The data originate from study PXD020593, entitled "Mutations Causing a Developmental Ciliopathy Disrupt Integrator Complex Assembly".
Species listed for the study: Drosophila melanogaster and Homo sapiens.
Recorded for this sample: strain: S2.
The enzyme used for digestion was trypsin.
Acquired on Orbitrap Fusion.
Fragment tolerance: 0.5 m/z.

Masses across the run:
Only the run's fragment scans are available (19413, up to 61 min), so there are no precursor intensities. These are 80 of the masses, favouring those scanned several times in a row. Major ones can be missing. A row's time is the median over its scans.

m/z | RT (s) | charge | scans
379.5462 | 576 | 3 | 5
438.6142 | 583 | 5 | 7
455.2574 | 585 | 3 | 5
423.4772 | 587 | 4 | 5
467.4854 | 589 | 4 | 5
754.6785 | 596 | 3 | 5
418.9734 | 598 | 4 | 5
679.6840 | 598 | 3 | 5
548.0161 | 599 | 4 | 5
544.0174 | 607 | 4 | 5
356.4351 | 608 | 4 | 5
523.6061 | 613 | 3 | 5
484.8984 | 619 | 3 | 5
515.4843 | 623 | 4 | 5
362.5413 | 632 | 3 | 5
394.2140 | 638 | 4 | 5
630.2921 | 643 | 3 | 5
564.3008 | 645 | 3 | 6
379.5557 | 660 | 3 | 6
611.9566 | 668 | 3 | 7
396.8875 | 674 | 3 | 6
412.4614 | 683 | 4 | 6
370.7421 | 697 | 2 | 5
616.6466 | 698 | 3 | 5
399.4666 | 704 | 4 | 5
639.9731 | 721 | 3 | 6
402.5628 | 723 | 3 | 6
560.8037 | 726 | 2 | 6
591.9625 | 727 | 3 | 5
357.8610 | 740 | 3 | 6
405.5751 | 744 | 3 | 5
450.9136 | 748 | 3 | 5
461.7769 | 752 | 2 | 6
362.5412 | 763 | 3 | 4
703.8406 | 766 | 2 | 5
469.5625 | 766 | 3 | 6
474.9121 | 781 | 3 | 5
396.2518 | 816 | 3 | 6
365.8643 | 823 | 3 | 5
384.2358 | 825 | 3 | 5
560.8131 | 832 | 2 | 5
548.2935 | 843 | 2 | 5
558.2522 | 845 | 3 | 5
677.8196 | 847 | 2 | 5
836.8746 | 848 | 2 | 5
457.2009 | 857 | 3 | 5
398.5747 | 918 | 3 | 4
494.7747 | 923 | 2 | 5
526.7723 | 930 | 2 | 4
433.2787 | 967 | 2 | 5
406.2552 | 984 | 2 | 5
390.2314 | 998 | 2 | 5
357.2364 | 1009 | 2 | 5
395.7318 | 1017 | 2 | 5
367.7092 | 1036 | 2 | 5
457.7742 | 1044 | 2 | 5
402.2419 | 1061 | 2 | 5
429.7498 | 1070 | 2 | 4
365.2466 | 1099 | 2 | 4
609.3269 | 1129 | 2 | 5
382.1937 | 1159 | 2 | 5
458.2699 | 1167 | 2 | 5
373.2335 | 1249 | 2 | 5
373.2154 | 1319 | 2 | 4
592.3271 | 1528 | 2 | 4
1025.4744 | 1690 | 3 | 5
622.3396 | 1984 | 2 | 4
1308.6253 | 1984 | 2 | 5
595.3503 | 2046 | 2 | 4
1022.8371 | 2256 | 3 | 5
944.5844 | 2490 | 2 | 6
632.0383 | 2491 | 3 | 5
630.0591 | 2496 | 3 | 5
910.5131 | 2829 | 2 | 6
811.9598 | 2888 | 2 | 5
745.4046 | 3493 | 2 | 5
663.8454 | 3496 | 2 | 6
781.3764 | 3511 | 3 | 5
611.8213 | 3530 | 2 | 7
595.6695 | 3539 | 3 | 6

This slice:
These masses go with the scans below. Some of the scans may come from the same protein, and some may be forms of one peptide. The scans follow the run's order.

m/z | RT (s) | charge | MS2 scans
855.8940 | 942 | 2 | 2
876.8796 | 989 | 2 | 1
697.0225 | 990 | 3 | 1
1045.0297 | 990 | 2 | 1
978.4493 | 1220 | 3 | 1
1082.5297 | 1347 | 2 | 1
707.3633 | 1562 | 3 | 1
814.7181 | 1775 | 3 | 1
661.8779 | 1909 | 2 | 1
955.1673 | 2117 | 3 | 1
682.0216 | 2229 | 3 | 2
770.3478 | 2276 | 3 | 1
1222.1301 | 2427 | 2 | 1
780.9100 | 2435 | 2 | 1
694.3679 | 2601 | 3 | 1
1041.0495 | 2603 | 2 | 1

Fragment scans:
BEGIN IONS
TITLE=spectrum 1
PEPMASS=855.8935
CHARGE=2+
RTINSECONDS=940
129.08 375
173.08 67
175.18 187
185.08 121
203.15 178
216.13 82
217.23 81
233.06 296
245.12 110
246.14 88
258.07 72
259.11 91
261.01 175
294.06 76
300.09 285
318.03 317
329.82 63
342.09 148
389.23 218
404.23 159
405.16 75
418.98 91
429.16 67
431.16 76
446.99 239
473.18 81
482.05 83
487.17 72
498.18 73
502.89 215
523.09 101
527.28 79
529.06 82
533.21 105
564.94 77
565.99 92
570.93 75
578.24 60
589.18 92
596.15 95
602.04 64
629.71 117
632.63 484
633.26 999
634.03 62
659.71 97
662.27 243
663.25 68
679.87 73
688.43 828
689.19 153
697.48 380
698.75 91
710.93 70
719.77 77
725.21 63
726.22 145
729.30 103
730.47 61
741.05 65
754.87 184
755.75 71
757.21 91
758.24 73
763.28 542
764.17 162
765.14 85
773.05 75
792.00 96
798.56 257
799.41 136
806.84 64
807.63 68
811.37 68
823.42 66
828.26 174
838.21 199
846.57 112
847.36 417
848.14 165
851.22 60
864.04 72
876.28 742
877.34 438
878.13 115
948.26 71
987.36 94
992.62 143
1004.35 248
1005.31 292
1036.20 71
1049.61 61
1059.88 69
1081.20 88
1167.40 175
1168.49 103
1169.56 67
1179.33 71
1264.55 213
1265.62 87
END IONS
Leading candidate: DSDEPYKLTEEQTR
Estimated confidence: 0.99
Protein: U6 snRNA-associated Sm-like protein LSm7 (Q1EC09)
Explained peaks:
m/z 633.26: y10 2+
m/z 688.43: y11-H2O 2+
m/z 876.28: y7
m/z 763.28: y6
m/z 877.34: y7 13C
m/z 697.48: y11 2+
m/z 318.03: b3
m/z 300.09: b3-H2O
m/z 798.56: y13 2+
m/z 1004.35: y8
m/z 662.27: y5
m/z 446.99: b4
m/z 502.89: y8 2+
m/z 1264.55: y10
m/z 175.18: y1
m/z 754.87: y12 2+
m/z 203.15: b2
m/z 1167.40: y9
m/z 764.17: y6 13C
m/z 404.23: y3
m/z 185.08: b2-H2O
m/z 533.21: y4
m/z 1168.49: y9 13C
m/z 987.36: y8-NH3
m/z 259.11: y2-NH3
m/z 418.98: a4
m/z 1265.62: y10 13C
m/z 258.07: y2-H2O
m/z 948.26: b8
m/z 663.25: y5 13C
m/z 429.16: b4-H2O

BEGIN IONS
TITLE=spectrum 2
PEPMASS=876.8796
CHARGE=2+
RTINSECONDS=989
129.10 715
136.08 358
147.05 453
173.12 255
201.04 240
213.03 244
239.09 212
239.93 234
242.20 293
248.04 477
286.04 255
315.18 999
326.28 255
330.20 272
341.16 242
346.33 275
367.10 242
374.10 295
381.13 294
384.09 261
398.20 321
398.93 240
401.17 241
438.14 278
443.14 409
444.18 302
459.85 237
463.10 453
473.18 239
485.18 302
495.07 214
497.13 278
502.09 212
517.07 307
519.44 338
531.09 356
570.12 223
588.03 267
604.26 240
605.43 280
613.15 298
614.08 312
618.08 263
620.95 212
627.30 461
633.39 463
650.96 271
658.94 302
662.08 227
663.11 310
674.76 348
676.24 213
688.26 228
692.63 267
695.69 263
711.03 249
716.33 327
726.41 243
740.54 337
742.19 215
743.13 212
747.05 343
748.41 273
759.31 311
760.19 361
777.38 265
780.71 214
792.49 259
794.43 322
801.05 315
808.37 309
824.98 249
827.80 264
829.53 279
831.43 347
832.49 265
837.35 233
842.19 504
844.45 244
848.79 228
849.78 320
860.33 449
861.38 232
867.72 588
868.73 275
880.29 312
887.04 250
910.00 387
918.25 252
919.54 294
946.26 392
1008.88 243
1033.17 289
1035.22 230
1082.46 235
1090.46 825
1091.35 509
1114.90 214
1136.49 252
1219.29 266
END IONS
Leading candidate: SC(cam)GSASLGDSDGAC(cam)LPAK
Estimated confidence: 0.99
Protein: Bonus, isoform C (bon, A0A0B4KGE5)
Explained peaks:
m/z 315.18: y3
m/z 1090.46: y11
m/z 129.10: y1-H2O
m/z 867.72: precursor-H2O 2+
m/z 1091.35: y11 13C
m/z 248.04: b2
m/z 147.05: y1
m/z 463.10: b5
m/z 831.43: y8
m/z 716.33: y7
m/z 663.11: b7
m/z 374.10: b4-H2O
m/z 201.04: y2-NH3
m/z 459.85: y9 2+

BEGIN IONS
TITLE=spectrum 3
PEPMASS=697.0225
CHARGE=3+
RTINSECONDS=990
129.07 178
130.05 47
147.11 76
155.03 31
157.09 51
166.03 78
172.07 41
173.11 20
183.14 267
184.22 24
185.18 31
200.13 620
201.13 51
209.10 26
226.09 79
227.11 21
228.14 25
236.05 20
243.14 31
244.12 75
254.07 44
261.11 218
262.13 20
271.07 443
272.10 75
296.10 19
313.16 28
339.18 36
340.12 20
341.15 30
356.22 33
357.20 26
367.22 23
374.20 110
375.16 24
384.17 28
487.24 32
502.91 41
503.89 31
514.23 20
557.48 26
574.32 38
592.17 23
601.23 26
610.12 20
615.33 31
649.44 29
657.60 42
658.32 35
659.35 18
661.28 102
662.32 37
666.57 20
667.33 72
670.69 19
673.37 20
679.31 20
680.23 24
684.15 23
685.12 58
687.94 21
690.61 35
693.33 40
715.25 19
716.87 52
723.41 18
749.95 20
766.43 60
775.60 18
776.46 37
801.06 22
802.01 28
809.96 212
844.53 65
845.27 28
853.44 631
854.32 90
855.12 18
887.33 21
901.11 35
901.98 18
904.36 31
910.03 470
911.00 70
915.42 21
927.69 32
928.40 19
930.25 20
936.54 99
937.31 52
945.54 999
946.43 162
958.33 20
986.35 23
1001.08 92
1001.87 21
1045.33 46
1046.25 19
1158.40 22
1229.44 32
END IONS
Leading candidate: AQALSSVNREEQDSSLLNK
Estimated confidence: 0.99
Protein: 26S proteasome non-ATPase regulatory subunit 11 (Rpn6, Q7KLV9)
Explained peaks:
m/z 945.54: y17 2+
m/z 853.44: y15 2+
m/z 200.13: b2
m/z 910.03: y16 2+
m/z 271.07: b3
m/z 183.14: b2-NH3
m/z 261.11: y2
m/z 809.96: y14 2+
m/z 129.07: y1-H2O
m/z 374.20: y3
m/z 661.28: y6
m/z 936.54: y17-H2O 2+
m/z 147.11: y1
m/z 766.43: y13 2+
m/z 716.87: y12 2+
m/z 254.07: b3-NH3
m/z 172.07: a2
m/z 574.32: y5
m/z 776.46: y7
m/z 662.32: y6 13C
m/z 487.24: y4
m/z 904.36: y8
m/z 384.17: b4
m/z 375.16: y3 13C

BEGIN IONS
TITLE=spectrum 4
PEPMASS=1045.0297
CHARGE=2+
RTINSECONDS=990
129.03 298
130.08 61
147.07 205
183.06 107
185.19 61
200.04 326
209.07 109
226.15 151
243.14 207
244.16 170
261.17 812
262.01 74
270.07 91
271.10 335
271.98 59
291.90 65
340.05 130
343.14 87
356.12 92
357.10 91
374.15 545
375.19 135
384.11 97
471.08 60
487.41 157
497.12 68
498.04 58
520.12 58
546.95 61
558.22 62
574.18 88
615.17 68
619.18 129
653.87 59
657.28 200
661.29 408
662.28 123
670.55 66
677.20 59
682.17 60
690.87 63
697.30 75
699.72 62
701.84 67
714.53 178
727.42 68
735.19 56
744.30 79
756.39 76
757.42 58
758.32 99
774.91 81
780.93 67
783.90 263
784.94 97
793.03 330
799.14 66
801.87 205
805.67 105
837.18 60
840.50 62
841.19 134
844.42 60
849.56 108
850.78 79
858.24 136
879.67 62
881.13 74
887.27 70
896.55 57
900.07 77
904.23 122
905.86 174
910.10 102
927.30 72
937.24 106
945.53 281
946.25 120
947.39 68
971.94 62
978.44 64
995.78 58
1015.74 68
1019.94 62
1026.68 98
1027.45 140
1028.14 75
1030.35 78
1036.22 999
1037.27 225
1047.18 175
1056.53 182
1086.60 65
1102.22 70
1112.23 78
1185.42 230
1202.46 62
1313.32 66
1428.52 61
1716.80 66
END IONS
The same neutral mass as scan 3, at another charge and at about the same time. Recurring here: scan 3's y1, y2, y3, y4, y5, y6, y16 2+ and y17 2+.
Leading candidate: AQALSSVNREEQDSSLLNK
Estimated confidence: 0.99
Protein: 26S proteasome non-ATPase regulatory subunit 11 (Rpn6, Q7KLV9)
Explained peaks:
m/z 1036.22: precursor-H2O 2+
m/z 261.17: y2
m/z 374.15: y3
m/z 661.29: y6
m/z 271.10: b3
m/z 793.03: b15-H2O 2+
m/z 200.04: b2
m/z 129.03: y1-H2O
m/z 945.53: y17 2+
m/z 1185.42: b11
m/z 243.14: a3 or y2-H2O
m/z 801.87: b15 2+
m/z 147.07: y1
m/z 657.28: b7
m/z 1056.53: b10
m/z 487.41: y4
m/z 375.19: y3 13C
m/z 662.28: y6 13C
m/z 183.06: b2-NH3
m/z 910.10: y16 2+
m/z 758.32: y7-H2O or b14 2+
m/z 384.11: b4
m/z 356.12: a4 or y3-H2O
m/z 574.18: y5
m/z 558.22: b6
m/z 1428.52: b13
m/z 471.08: b5

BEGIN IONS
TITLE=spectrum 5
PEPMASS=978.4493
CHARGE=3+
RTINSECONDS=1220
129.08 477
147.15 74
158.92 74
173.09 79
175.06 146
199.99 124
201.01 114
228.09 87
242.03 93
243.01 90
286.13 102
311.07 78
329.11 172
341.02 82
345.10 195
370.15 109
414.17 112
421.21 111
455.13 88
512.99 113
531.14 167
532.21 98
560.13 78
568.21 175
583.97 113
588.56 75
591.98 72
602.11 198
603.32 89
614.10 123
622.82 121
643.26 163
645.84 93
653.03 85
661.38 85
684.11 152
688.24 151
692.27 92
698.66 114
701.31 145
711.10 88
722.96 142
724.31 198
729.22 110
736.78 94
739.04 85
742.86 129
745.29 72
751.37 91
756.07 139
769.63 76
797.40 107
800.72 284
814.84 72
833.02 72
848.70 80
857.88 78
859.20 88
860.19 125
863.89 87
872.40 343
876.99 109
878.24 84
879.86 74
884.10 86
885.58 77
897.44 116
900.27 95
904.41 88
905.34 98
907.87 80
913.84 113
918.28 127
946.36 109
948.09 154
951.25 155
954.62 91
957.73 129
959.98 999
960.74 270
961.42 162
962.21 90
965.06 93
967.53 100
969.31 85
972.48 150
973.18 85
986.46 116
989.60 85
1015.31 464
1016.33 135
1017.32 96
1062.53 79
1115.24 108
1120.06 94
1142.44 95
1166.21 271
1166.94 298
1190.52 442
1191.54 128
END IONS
Leading candidate: AKESDAPNSDPKDSGEN(deam)GATSWTLEGLR
Estimated confidence: 0.90
Protein: RNA polymerase II transcriptional coactivator (Ssb-c31a, Q9VLR5)
Explained peaks:
m/z 959.98: y18 2+
m/z 1015.31: b10
m/z 1190.52: y11
m/z 872.40: b17 2+
m/z 1166.94: y22 2+
m/z 602.11: b6
m/z 345.10: y3
m/z 329.11: b3
m/z 531.14: b5
m/z 961.42: y8
m/z 688.24: y6
m/z 972.48: precursor-H2O 3+
m/z 175.06: y1
m/z 1016.33: b10 13C
m/z 1191.54: y11 13C
m/z 199.99: b2
m/z 900.27: b9
m/z 173.09: y3 2+
m/z 1062.53: y9
m/z 311.07: b3-H2O
m/z 158.92: imm. W
m/z 814.84: b16 2+

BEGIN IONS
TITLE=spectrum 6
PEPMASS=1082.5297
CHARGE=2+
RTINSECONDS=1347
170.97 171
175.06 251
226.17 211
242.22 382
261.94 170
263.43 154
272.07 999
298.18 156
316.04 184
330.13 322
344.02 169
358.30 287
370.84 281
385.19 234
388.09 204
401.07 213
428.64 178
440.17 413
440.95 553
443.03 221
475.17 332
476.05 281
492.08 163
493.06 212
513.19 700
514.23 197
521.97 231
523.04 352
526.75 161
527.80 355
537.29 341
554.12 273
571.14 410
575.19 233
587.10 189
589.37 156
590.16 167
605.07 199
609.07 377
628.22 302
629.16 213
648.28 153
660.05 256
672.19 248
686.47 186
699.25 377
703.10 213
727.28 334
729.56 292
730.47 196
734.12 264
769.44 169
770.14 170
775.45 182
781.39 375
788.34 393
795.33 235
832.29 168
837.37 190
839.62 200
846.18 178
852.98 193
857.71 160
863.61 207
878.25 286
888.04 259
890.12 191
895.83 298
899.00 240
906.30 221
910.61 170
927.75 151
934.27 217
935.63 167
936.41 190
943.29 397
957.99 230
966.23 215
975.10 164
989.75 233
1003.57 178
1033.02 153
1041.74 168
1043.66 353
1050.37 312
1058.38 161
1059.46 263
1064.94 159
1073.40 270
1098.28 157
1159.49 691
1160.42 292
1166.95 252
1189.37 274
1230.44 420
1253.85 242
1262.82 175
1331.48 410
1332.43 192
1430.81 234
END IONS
Leading candidate: LQSNQYVTATDSEVDQIPR
Estimated confidence: 0.99
Protein: FI09332p (CG7671-RA, B5RJQ1)
Explained peaks:
m/z 272.07: y2
m/z 513.19: y4
m/z 1159.49: y10
m/z 1230.44: y11
m/z 571.14: b5
m/z 1331.48: y12
m/z 943.29: y8
m/z 242.22: b2
m/z 727.28: y6
m/z 628.22: y5
m/z 1160.42: y10 13C
m/z 554.12: b5-NH3
m/z 1073.40: precursor-H2O 2+
m/z 734.12: b6
m/z 175.06: y1
m/z 385.19: y3
m/z 443.03: b4
m/z 906.30: a8
m/z 934.27: b8
m/z 514.23: y4 13C
m/z 1332.43: y12 13C
m/z 1058.38: y9

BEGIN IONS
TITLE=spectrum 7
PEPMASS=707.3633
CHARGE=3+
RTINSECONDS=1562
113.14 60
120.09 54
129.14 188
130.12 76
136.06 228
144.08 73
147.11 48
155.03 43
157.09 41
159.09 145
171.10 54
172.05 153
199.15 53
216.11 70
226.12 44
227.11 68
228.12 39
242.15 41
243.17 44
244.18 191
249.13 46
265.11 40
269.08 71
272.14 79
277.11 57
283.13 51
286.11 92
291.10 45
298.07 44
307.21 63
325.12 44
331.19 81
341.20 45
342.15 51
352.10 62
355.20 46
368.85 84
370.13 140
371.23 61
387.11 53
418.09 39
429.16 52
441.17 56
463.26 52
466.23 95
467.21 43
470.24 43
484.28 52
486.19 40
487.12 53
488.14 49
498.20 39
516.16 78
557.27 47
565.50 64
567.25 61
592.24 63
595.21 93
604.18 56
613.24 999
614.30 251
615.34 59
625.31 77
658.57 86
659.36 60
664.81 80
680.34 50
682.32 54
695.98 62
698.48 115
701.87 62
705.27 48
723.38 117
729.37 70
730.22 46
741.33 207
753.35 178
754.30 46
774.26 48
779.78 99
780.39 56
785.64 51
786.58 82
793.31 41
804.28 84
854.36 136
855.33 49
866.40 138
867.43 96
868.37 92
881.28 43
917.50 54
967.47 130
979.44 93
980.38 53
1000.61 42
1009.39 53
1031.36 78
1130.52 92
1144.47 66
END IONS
Leading candidate: no peptide assigned

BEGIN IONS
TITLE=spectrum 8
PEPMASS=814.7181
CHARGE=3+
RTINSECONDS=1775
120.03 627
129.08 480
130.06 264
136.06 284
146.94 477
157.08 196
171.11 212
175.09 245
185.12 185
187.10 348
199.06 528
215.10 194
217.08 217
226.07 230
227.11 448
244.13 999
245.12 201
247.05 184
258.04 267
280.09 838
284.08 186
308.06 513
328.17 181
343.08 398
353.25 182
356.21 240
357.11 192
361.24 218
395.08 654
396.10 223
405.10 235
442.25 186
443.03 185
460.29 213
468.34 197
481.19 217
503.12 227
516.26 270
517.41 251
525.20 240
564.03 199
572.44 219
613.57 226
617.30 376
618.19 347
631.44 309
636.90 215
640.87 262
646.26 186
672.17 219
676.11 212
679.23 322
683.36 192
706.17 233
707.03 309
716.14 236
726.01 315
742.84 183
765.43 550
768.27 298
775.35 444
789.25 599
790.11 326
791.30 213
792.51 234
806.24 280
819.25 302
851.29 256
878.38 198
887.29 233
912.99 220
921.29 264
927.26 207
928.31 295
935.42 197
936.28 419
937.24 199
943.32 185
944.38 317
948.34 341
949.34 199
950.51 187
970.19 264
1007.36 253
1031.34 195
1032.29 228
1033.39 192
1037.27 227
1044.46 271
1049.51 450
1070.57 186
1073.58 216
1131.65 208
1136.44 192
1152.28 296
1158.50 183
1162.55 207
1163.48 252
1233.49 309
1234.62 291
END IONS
Leading candidate: FREC(cam)LIETLQDTFGDNC(cam)VPK
Estimated confidence: 0.99
Protein: Cleavage and polyadenylation specificity factor 73 (Cpsf73, Q9VE51)
Explained peaks:
m/z 244.13: y2
m/z 395.08: y7 2+
m/z 120.03: imm. F
m/z 789.25: y7
m/z 129.08: y1-H2O
m/z 146.94: y1
m/z 1049.51: b8
m/z 936.28: y8
m/z 343.08: y3
m/z 617.30: y5
m/z 948.34: b7
m/z 790.11: y7 13C
m/z 819.25: b6
m/z 1152.28: y10
m/z 640.87: y11 2+
m/z 525.20: b8 2+
m/z 405.10: a3
m/z 706.17: b5
m/z 226.07: y2-H2O
m/z 503.12: y4
m/z 1037.27: y9
m/z 217.08: b3 2+
m/z 1162.55: b9
m/z 937.24: y8 13C
m/z 949.34: b7 13C
m/z 1031.34: b8-H2O

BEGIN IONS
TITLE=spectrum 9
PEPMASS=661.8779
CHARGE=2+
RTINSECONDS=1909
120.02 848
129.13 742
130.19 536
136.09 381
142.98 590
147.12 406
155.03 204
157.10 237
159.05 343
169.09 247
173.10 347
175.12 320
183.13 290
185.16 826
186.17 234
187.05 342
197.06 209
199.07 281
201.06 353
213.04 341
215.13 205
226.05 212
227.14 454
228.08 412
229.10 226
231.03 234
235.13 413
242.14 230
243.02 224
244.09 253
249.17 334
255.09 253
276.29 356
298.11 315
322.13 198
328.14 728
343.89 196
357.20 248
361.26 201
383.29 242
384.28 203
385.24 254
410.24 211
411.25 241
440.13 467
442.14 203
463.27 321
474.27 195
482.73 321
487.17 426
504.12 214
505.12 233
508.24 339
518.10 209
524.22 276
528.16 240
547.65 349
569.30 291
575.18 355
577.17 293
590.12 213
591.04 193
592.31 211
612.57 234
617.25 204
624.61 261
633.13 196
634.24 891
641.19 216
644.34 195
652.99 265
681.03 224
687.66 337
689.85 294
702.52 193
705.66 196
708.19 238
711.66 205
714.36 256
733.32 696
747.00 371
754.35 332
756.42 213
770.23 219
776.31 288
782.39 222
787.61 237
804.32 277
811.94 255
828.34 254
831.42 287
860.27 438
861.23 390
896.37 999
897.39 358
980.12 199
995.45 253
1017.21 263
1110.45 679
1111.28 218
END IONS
Leading candidate: VLDVYVFLAQR
Estimated confidence: 0.99
Protein: Anaphase-promoting complex subunit 5 (ida-RA, B5RJ81)
Explained peaks:
m/z 896.37: y7
m/z 634.24: y5
m/z 120.02: imm. F
m/z 185.16: a2
m/z 328.14: b3
m/z 733.32: y6
m/z 1110.45: y9
m/z 487.17: y4
m/z 136.09: imm. Y
m/z 897.39: y7 13C
m/z 213.04: b2
m/z 175.12: y1
m/z 652.99: precursor-H2O 2+
m/z 995.45: y8
m/z 1111.28: y9 13C
m/z 590.12: b5
m/z 617.25: y5-NH3

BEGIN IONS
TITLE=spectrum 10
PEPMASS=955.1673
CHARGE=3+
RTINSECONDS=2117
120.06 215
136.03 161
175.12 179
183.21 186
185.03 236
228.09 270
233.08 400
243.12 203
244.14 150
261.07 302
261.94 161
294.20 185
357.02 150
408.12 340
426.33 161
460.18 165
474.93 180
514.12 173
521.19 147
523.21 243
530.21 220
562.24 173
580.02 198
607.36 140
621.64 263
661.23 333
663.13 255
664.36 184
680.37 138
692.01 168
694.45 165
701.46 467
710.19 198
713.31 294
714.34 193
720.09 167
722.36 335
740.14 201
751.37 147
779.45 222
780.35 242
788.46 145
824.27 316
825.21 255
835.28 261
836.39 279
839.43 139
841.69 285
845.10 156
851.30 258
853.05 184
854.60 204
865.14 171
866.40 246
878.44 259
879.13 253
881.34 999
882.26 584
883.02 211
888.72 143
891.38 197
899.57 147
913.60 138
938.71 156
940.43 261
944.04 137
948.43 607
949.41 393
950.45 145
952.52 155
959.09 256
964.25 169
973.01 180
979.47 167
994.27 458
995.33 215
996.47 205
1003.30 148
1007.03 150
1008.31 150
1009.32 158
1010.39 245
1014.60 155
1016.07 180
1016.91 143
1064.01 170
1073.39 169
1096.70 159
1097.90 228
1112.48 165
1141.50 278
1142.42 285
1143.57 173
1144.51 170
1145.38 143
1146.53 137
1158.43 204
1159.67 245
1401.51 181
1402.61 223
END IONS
Leading candidate: VQEIIHDLPLTTTPYFLGYMNQLR as its M+1 isotope
Estimated confidence: 0.99
Protein: Anaphase-promoting complex subunit 5 (ida-RA, B5RJ81)
Explained peaks:
m/z 881.34: y7
m/z 948.43: b8
m/z 882.26: y7 13C
m/z 701.46: y11 2+
m/z 994.27: y8
m/z 949.41: b8 13C
m/z 722.36: b13-H2O 2+
m/z 661.23: y5
m/z 824.27: y6
m/z 1141.50: y9
m/z 228.09: b2
m/z 835.28: b7
m/z 523.21: b9 2+
m/z 780.35: b14 2+
m/z 530.21: y4
m/z 120.06: imm. F
m/z 995.33: y8 13C
m/z 1401.51: y11
m/z 175.12: y1
m/z 136.03: imm. Y
m/z 1014.60: y17 2+
m/z 357.02: b3

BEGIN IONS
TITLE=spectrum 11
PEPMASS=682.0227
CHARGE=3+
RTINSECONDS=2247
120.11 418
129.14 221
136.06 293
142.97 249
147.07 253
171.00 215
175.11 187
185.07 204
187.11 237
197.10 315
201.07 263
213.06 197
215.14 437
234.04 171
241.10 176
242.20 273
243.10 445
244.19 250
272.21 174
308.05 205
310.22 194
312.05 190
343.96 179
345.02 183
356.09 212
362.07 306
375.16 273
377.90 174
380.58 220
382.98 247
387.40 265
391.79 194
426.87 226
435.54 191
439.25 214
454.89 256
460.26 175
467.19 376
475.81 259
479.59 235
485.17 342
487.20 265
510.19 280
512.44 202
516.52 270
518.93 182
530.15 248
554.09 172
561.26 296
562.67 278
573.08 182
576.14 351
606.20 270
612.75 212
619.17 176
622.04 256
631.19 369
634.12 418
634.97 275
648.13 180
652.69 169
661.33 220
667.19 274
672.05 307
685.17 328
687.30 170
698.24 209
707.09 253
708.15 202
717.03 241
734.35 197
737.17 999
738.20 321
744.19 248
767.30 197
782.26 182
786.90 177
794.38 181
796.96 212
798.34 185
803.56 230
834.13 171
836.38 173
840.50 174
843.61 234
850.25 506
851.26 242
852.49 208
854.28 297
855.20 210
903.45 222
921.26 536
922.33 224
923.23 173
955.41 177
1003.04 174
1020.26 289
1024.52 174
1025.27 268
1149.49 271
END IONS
Leading candidate: EIIELSPIEVAIDEMQSK
Estimated confidence: 0.99
Protein: Zizimin, isoform K (Ziz, M9PCG3)
Explained peaks:
m/z 737.17: y6
m/z 921.26: y8
m/z 850.25: y7
m/z 243.10: b2
m/z 215.14: a2
m/z 467.19: b4-H2O
m/z 485.17: b4
m/z 685.17: b6
m/z 738.20: y6 13C
m/z 362.07: y3
m/z 667.19: b6-H2O
m/z 1149.49: y10
m/z 147.07: y1
m/z 851.26: y7 13C
m/z 922.33: y8 13C
m/z 356.09: b3
m/z 345.02: y3-NH3
m/z 782.26: b7
m/z 1024.52: b9
m/z 234.04: y2

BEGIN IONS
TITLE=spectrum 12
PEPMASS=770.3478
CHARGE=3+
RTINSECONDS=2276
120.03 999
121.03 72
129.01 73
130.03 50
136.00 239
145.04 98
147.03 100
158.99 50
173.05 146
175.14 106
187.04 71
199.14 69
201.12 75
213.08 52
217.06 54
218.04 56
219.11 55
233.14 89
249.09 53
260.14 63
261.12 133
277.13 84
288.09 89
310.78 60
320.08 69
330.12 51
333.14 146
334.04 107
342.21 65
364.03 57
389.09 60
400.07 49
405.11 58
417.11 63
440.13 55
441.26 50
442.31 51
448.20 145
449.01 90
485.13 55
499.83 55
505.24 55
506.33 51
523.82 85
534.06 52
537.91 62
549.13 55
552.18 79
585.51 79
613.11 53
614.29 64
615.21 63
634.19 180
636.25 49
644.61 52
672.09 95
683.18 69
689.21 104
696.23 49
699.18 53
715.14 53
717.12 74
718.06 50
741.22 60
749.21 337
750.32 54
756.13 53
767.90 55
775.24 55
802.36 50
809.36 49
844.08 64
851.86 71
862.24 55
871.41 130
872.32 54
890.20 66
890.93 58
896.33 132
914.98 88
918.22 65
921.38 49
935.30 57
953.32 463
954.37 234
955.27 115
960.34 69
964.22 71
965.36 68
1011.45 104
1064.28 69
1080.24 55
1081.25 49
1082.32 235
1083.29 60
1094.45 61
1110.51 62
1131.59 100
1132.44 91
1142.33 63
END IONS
Leading candidate: TAFSYFYEAFEGFDSVDSVK
Estimated confidence: 0.99
Protein: 26S proteasome non-ATPase regulatory subunit 11 (Rpn6, Q7KLV9)
Explained peaks:
m/z 120.03: imm. F
m/z 953.32: y9
m/z 749.21: y7
m/z 136.00: imm. Y
m/z 1082.32: y10
m/z 954.37: y9 13C
m/z 634.19: y6
m/z 333.14: y3
m/z 173.05: b2
m/z 448.20: y4
m/z 896.33: y8
m/z 689.21: a6
m/z 147.03: y1
m/z 145.04: a2
m/z 552.18: b5-H2O
m/z 717.12: b6
m/z 320.08: b3
m/z 1083.29: y10 13C
m/z 389.09: b4-H2O
m/z 1080.24: b9
m/z 750.32: y7 13C

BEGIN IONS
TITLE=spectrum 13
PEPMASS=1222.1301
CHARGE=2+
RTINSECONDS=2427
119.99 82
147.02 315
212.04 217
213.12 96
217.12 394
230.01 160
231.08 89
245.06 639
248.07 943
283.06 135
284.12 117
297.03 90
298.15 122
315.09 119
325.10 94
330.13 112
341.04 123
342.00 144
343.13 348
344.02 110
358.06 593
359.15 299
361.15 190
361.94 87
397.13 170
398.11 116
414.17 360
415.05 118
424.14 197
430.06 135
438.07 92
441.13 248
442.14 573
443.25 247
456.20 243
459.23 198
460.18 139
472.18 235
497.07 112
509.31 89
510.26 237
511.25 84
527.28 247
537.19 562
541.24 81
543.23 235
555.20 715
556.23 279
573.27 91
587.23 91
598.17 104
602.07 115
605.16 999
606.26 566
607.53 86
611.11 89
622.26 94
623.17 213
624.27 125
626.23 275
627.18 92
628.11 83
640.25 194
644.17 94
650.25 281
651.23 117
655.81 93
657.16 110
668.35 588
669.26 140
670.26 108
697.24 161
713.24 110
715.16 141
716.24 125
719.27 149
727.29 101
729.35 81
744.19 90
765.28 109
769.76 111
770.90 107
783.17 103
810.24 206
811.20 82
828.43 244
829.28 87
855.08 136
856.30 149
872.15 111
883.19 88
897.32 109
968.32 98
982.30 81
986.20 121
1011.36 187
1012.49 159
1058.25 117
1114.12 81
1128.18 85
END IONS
Leading candidate: GTALVLIC(cam)PQDGVESIANPFITQ
Estimated confidence: 0.99
Protein: U6 snRNA-associated Sm-like protein LSm7 (Q1EC09)
Explained peaks:
m/z 605.16: y5
m/z 248.07: y2
m/z 555.20: b6
m/z 668.35: b7
m/z 442.14: b5
m/z 537.19: b6-H2O
m/z 414.17: a5
m/z 343.13: b4
m/z 147.02: y1
m/z 556.23: b6 13C
m/z 527.28: a6
m/z 828.43: b8
m/z 212.04: b3-H2O
m/z 424.14: b5-H2O
m/z 361.15: y3
m/z 230.01: b3
m/z 719.27: y6
m/z 669.26: b7 13C
m/z 315.09: a4
m/z 325.10: b4-H2O
m/z 587.23: y5-H2O
m/z 829.28: b8 13C
m/z 119.99: imm. F

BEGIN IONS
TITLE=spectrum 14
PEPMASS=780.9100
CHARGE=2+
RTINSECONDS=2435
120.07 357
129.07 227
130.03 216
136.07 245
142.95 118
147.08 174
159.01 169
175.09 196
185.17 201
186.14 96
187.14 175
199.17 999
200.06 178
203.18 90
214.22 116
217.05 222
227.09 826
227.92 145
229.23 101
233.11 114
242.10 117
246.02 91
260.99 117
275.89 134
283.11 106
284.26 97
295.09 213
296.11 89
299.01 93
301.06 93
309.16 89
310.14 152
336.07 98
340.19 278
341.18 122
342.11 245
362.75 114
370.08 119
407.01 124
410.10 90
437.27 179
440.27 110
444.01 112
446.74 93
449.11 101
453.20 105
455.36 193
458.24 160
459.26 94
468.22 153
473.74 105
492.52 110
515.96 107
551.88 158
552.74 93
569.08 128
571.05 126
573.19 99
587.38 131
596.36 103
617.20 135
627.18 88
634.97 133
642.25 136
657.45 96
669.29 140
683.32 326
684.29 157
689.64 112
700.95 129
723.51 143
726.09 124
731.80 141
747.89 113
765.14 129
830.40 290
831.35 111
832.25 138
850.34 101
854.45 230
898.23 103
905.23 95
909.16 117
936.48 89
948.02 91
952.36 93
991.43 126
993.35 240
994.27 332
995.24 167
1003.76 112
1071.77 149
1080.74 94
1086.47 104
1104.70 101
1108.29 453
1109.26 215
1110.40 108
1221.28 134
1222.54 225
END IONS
Leading candidate: LILLDYFMDYVR
Estimated confidence: 0.99
Protein: LD46837p (A9UNG7)
Explained peaks:
m/z 199.17: a2
m/z 227.09: b2
m/z 1108.29: y8
m/z 120.07: imm. F
m/z 683.32: y5
m/z 830.40: y6
m/z 340.19: b3
m/z 136.07: imm. Y
m/z 993.35: y7
m/z 1109.26: y8 13C
m/z 175.09: y1
m/z 437.27: y3
m/z 684.29: y5 13C
m/z 991.43: b8-H2O
m/z 831.35: y6 13C
m/z 453.20: b4

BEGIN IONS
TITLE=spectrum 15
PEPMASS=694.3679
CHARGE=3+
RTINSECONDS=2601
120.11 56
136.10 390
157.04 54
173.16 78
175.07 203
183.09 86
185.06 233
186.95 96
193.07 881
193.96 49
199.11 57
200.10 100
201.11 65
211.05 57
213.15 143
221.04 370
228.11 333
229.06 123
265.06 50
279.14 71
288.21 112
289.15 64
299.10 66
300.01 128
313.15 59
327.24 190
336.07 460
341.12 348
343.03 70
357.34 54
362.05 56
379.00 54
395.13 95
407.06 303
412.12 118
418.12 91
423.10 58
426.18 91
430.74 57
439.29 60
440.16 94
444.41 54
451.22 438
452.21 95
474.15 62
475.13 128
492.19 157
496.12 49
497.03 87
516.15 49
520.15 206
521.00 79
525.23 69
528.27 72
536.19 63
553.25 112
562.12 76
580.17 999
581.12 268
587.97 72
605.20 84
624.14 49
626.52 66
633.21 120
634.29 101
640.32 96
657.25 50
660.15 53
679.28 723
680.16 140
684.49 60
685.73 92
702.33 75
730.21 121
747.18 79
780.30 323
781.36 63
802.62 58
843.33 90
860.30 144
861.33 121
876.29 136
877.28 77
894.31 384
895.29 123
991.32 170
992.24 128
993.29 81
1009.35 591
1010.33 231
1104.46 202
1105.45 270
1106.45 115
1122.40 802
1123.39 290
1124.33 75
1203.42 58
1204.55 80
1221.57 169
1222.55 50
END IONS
Leading candidate: GYDALLNLVLDNTVEYLR
Estimated confidence: 0.99
Protein: U6 snRNA-associated Sm-like protein LSm7 (Q1EC09)
Explained peaks:
m/z 580.17: y4
m/z 193.07: a2
m/z 1122.40: y9
m/z 679.28: y5
m/z 1009.35: y8
m/z 336.07: b3
m/z 451.22: y3
m/z 136.10: imm. Y
m/z 894.31: y7
m/z 221.04: b2
m/z 780.30: y6
m/z 407.06: b4
m/z 1123.39: y9 13C
m/z 1105.45: y9-NH3
m/z 581.12: y4 13C
m/z 1010.33: y8 13C
m/z 520.15: b5
m/z 175.07: y1
m/z 1104.46: y9-H2O
m/z 1221.57: y10
m/z 492.19: a5
m/z 860.30: b8
m/z 680.16: y5 13C
m/z 895.29: y7 13C
m/z 730.21: b7-NH3
m/z 633.21: b6
m/z 1106.45: y9-NH3 13C
m/z 288.21: y2
m/z 452.21: y3 13C
m/z 843.33: b8-NH3
m/z 605.20: a6
m/z 1204.55: y10-NH3
m/z 747.18: b7
m/z 521.00: b5 13C
m/z 157.04: y1-H2O
m/z 1222.55: y10 13C

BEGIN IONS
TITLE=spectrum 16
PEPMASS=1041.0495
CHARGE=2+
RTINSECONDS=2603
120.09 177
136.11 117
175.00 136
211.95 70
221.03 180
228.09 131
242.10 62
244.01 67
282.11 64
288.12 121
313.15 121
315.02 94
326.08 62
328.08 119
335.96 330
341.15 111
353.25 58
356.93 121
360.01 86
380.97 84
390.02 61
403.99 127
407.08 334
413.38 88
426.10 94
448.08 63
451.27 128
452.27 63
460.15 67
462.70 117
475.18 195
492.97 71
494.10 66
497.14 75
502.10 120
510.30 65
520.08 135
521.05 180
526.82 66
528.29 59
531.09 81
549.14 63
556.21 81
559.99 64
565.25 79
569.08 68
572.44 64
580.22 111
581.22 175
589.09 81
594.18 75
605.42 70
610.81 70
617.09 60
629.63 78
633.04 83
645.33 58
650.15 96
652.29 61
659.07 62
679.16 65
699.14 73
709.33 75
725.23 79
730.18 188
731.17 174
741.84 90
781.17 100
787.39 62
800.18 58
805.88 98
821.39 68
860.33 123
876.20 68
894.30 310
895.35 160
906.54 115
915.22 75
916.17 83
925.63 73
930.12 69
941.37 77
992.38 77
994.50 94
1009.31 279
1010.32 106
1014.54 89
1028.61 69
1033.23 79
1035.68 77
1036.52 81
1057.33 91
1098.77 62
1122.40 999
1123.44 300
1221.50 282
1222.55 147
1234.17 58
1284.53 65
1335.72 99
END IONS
The same neutral mass as scan 15, in a different charge state and at about the same time. Recurring here: that scan's y2, y3, y4, y5, y7, y8, y9 and y10.
Leading candidate: GYDALLNLVLDNTVEYLR
Estimated confidence: 0.99
Protein: U6 snRNA-associated Sm-like protein LSm7 (Q1EC09)
Explained peaks:
m/z 1122.40: y9
m/z 407.08: b4
m/z 335.96: b3
m/z 894.30: y7
m/z 1123.44: y9 13C
m/z 1221.50: y10
m/z 1009.31: y8
m/z 730.18: b7-NH3
m/z 221.03: b2
m/z 895.35: y7 13C
m/z 1222.55: y10 13C
m/z 175.00: y1
m/z 520.08: b5
m/z 451.27: y3
m/z 860.33: b8
m/z 288.12: y2
m/z 502.10: b5-H2O
m/z 580.22: y4
m/z 1010.32: y8 13C
m/z 941.37: b9-H2O
m/z 992.38: y8-NH3
m/z 1284.53: b12-NH3
m/z 679.16: y5
m/z 390.02: b4-NH3

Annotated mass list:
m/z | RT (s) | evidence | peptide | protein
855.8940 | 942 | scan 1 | DSDEPYKLTEEQTR | U6 snRNA-associated Sm-like protein LSm7 (Q1EC09)
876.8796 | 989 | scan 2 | SC(cam)GSASLGDSDGAC(cam)LPAK | bon
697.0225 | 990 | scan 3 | AQALSSVNREEQDSSLLNK | Rpn6
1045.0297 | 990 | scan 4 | AQALSSVNREEQDSSLLNK | Rpn6
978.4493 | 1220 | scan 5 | AKESDAPNSDPKDSGEN(deam)GATSWTLEGLR | Ssb-c31a
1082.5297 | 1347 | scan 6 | LQSNQYVTATDSEVDQIPR | FI09332p (B5RJQ1)
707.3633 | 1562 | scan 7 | unlabelled | -
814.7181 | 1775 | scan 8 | FREC(cam)LIETLQDTFGDNC(cam)VPK | Cpsf73
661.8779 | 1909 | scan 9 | VLDVYVFLAQR | ida-RA
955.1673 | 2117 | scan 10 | VQEIIHDLPLTTTPYFLGYMNQLR as its M+1 isotope | ida-RA
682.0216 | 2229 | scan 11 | EIIELSPIEVAIDEMQSK | Ziz
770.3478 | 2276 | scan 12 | TAFSYFYEAFEGFDSVDSVK | Rpn6
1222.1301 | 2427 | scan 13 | GTALVLIC(cam)PQDGVESIANPFITQ | U6 snRNA-associated Sm-like protein LSm7 (Q1EC09)
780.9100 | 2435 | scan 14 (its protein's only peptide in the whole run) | LILLDYFMDYVR | LD46837p (A9UNG7) (rests on one peptide)
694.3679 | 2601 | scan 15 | GYDALLNLVLDNTVEYLR | U6 snRNA-associated Sm-like protein LSm7 (Q1EC09)
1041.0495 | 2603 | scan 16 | GYDALLNLVLDNTVEYLR | U6 snRNA-associated Sm-like protein LSm7 (Q1EC09)

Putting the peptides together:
- Scans 1, 13, 15 and 16: 3 peptides of U6 snRNA-associated Sm-like protein LSm7 (Q1EC09). These scans cover residues 225-256 and 265-287 of its 287 residues.
- Scans 3, 4 and 12: 2 peptides of 26S proteasome non-ATPase regulatory subunit 11 (Rpn6, Q7KLV9). These scans cover residues 10-28 and 227-246 of its 422 residues.
- Scans 9 and 10: 2 peptides of Anaphase-promoting complex subunit 5 (ida-RA, B5RJ81). These scans cover residues 282-305 and 734-744 of its 778 residues.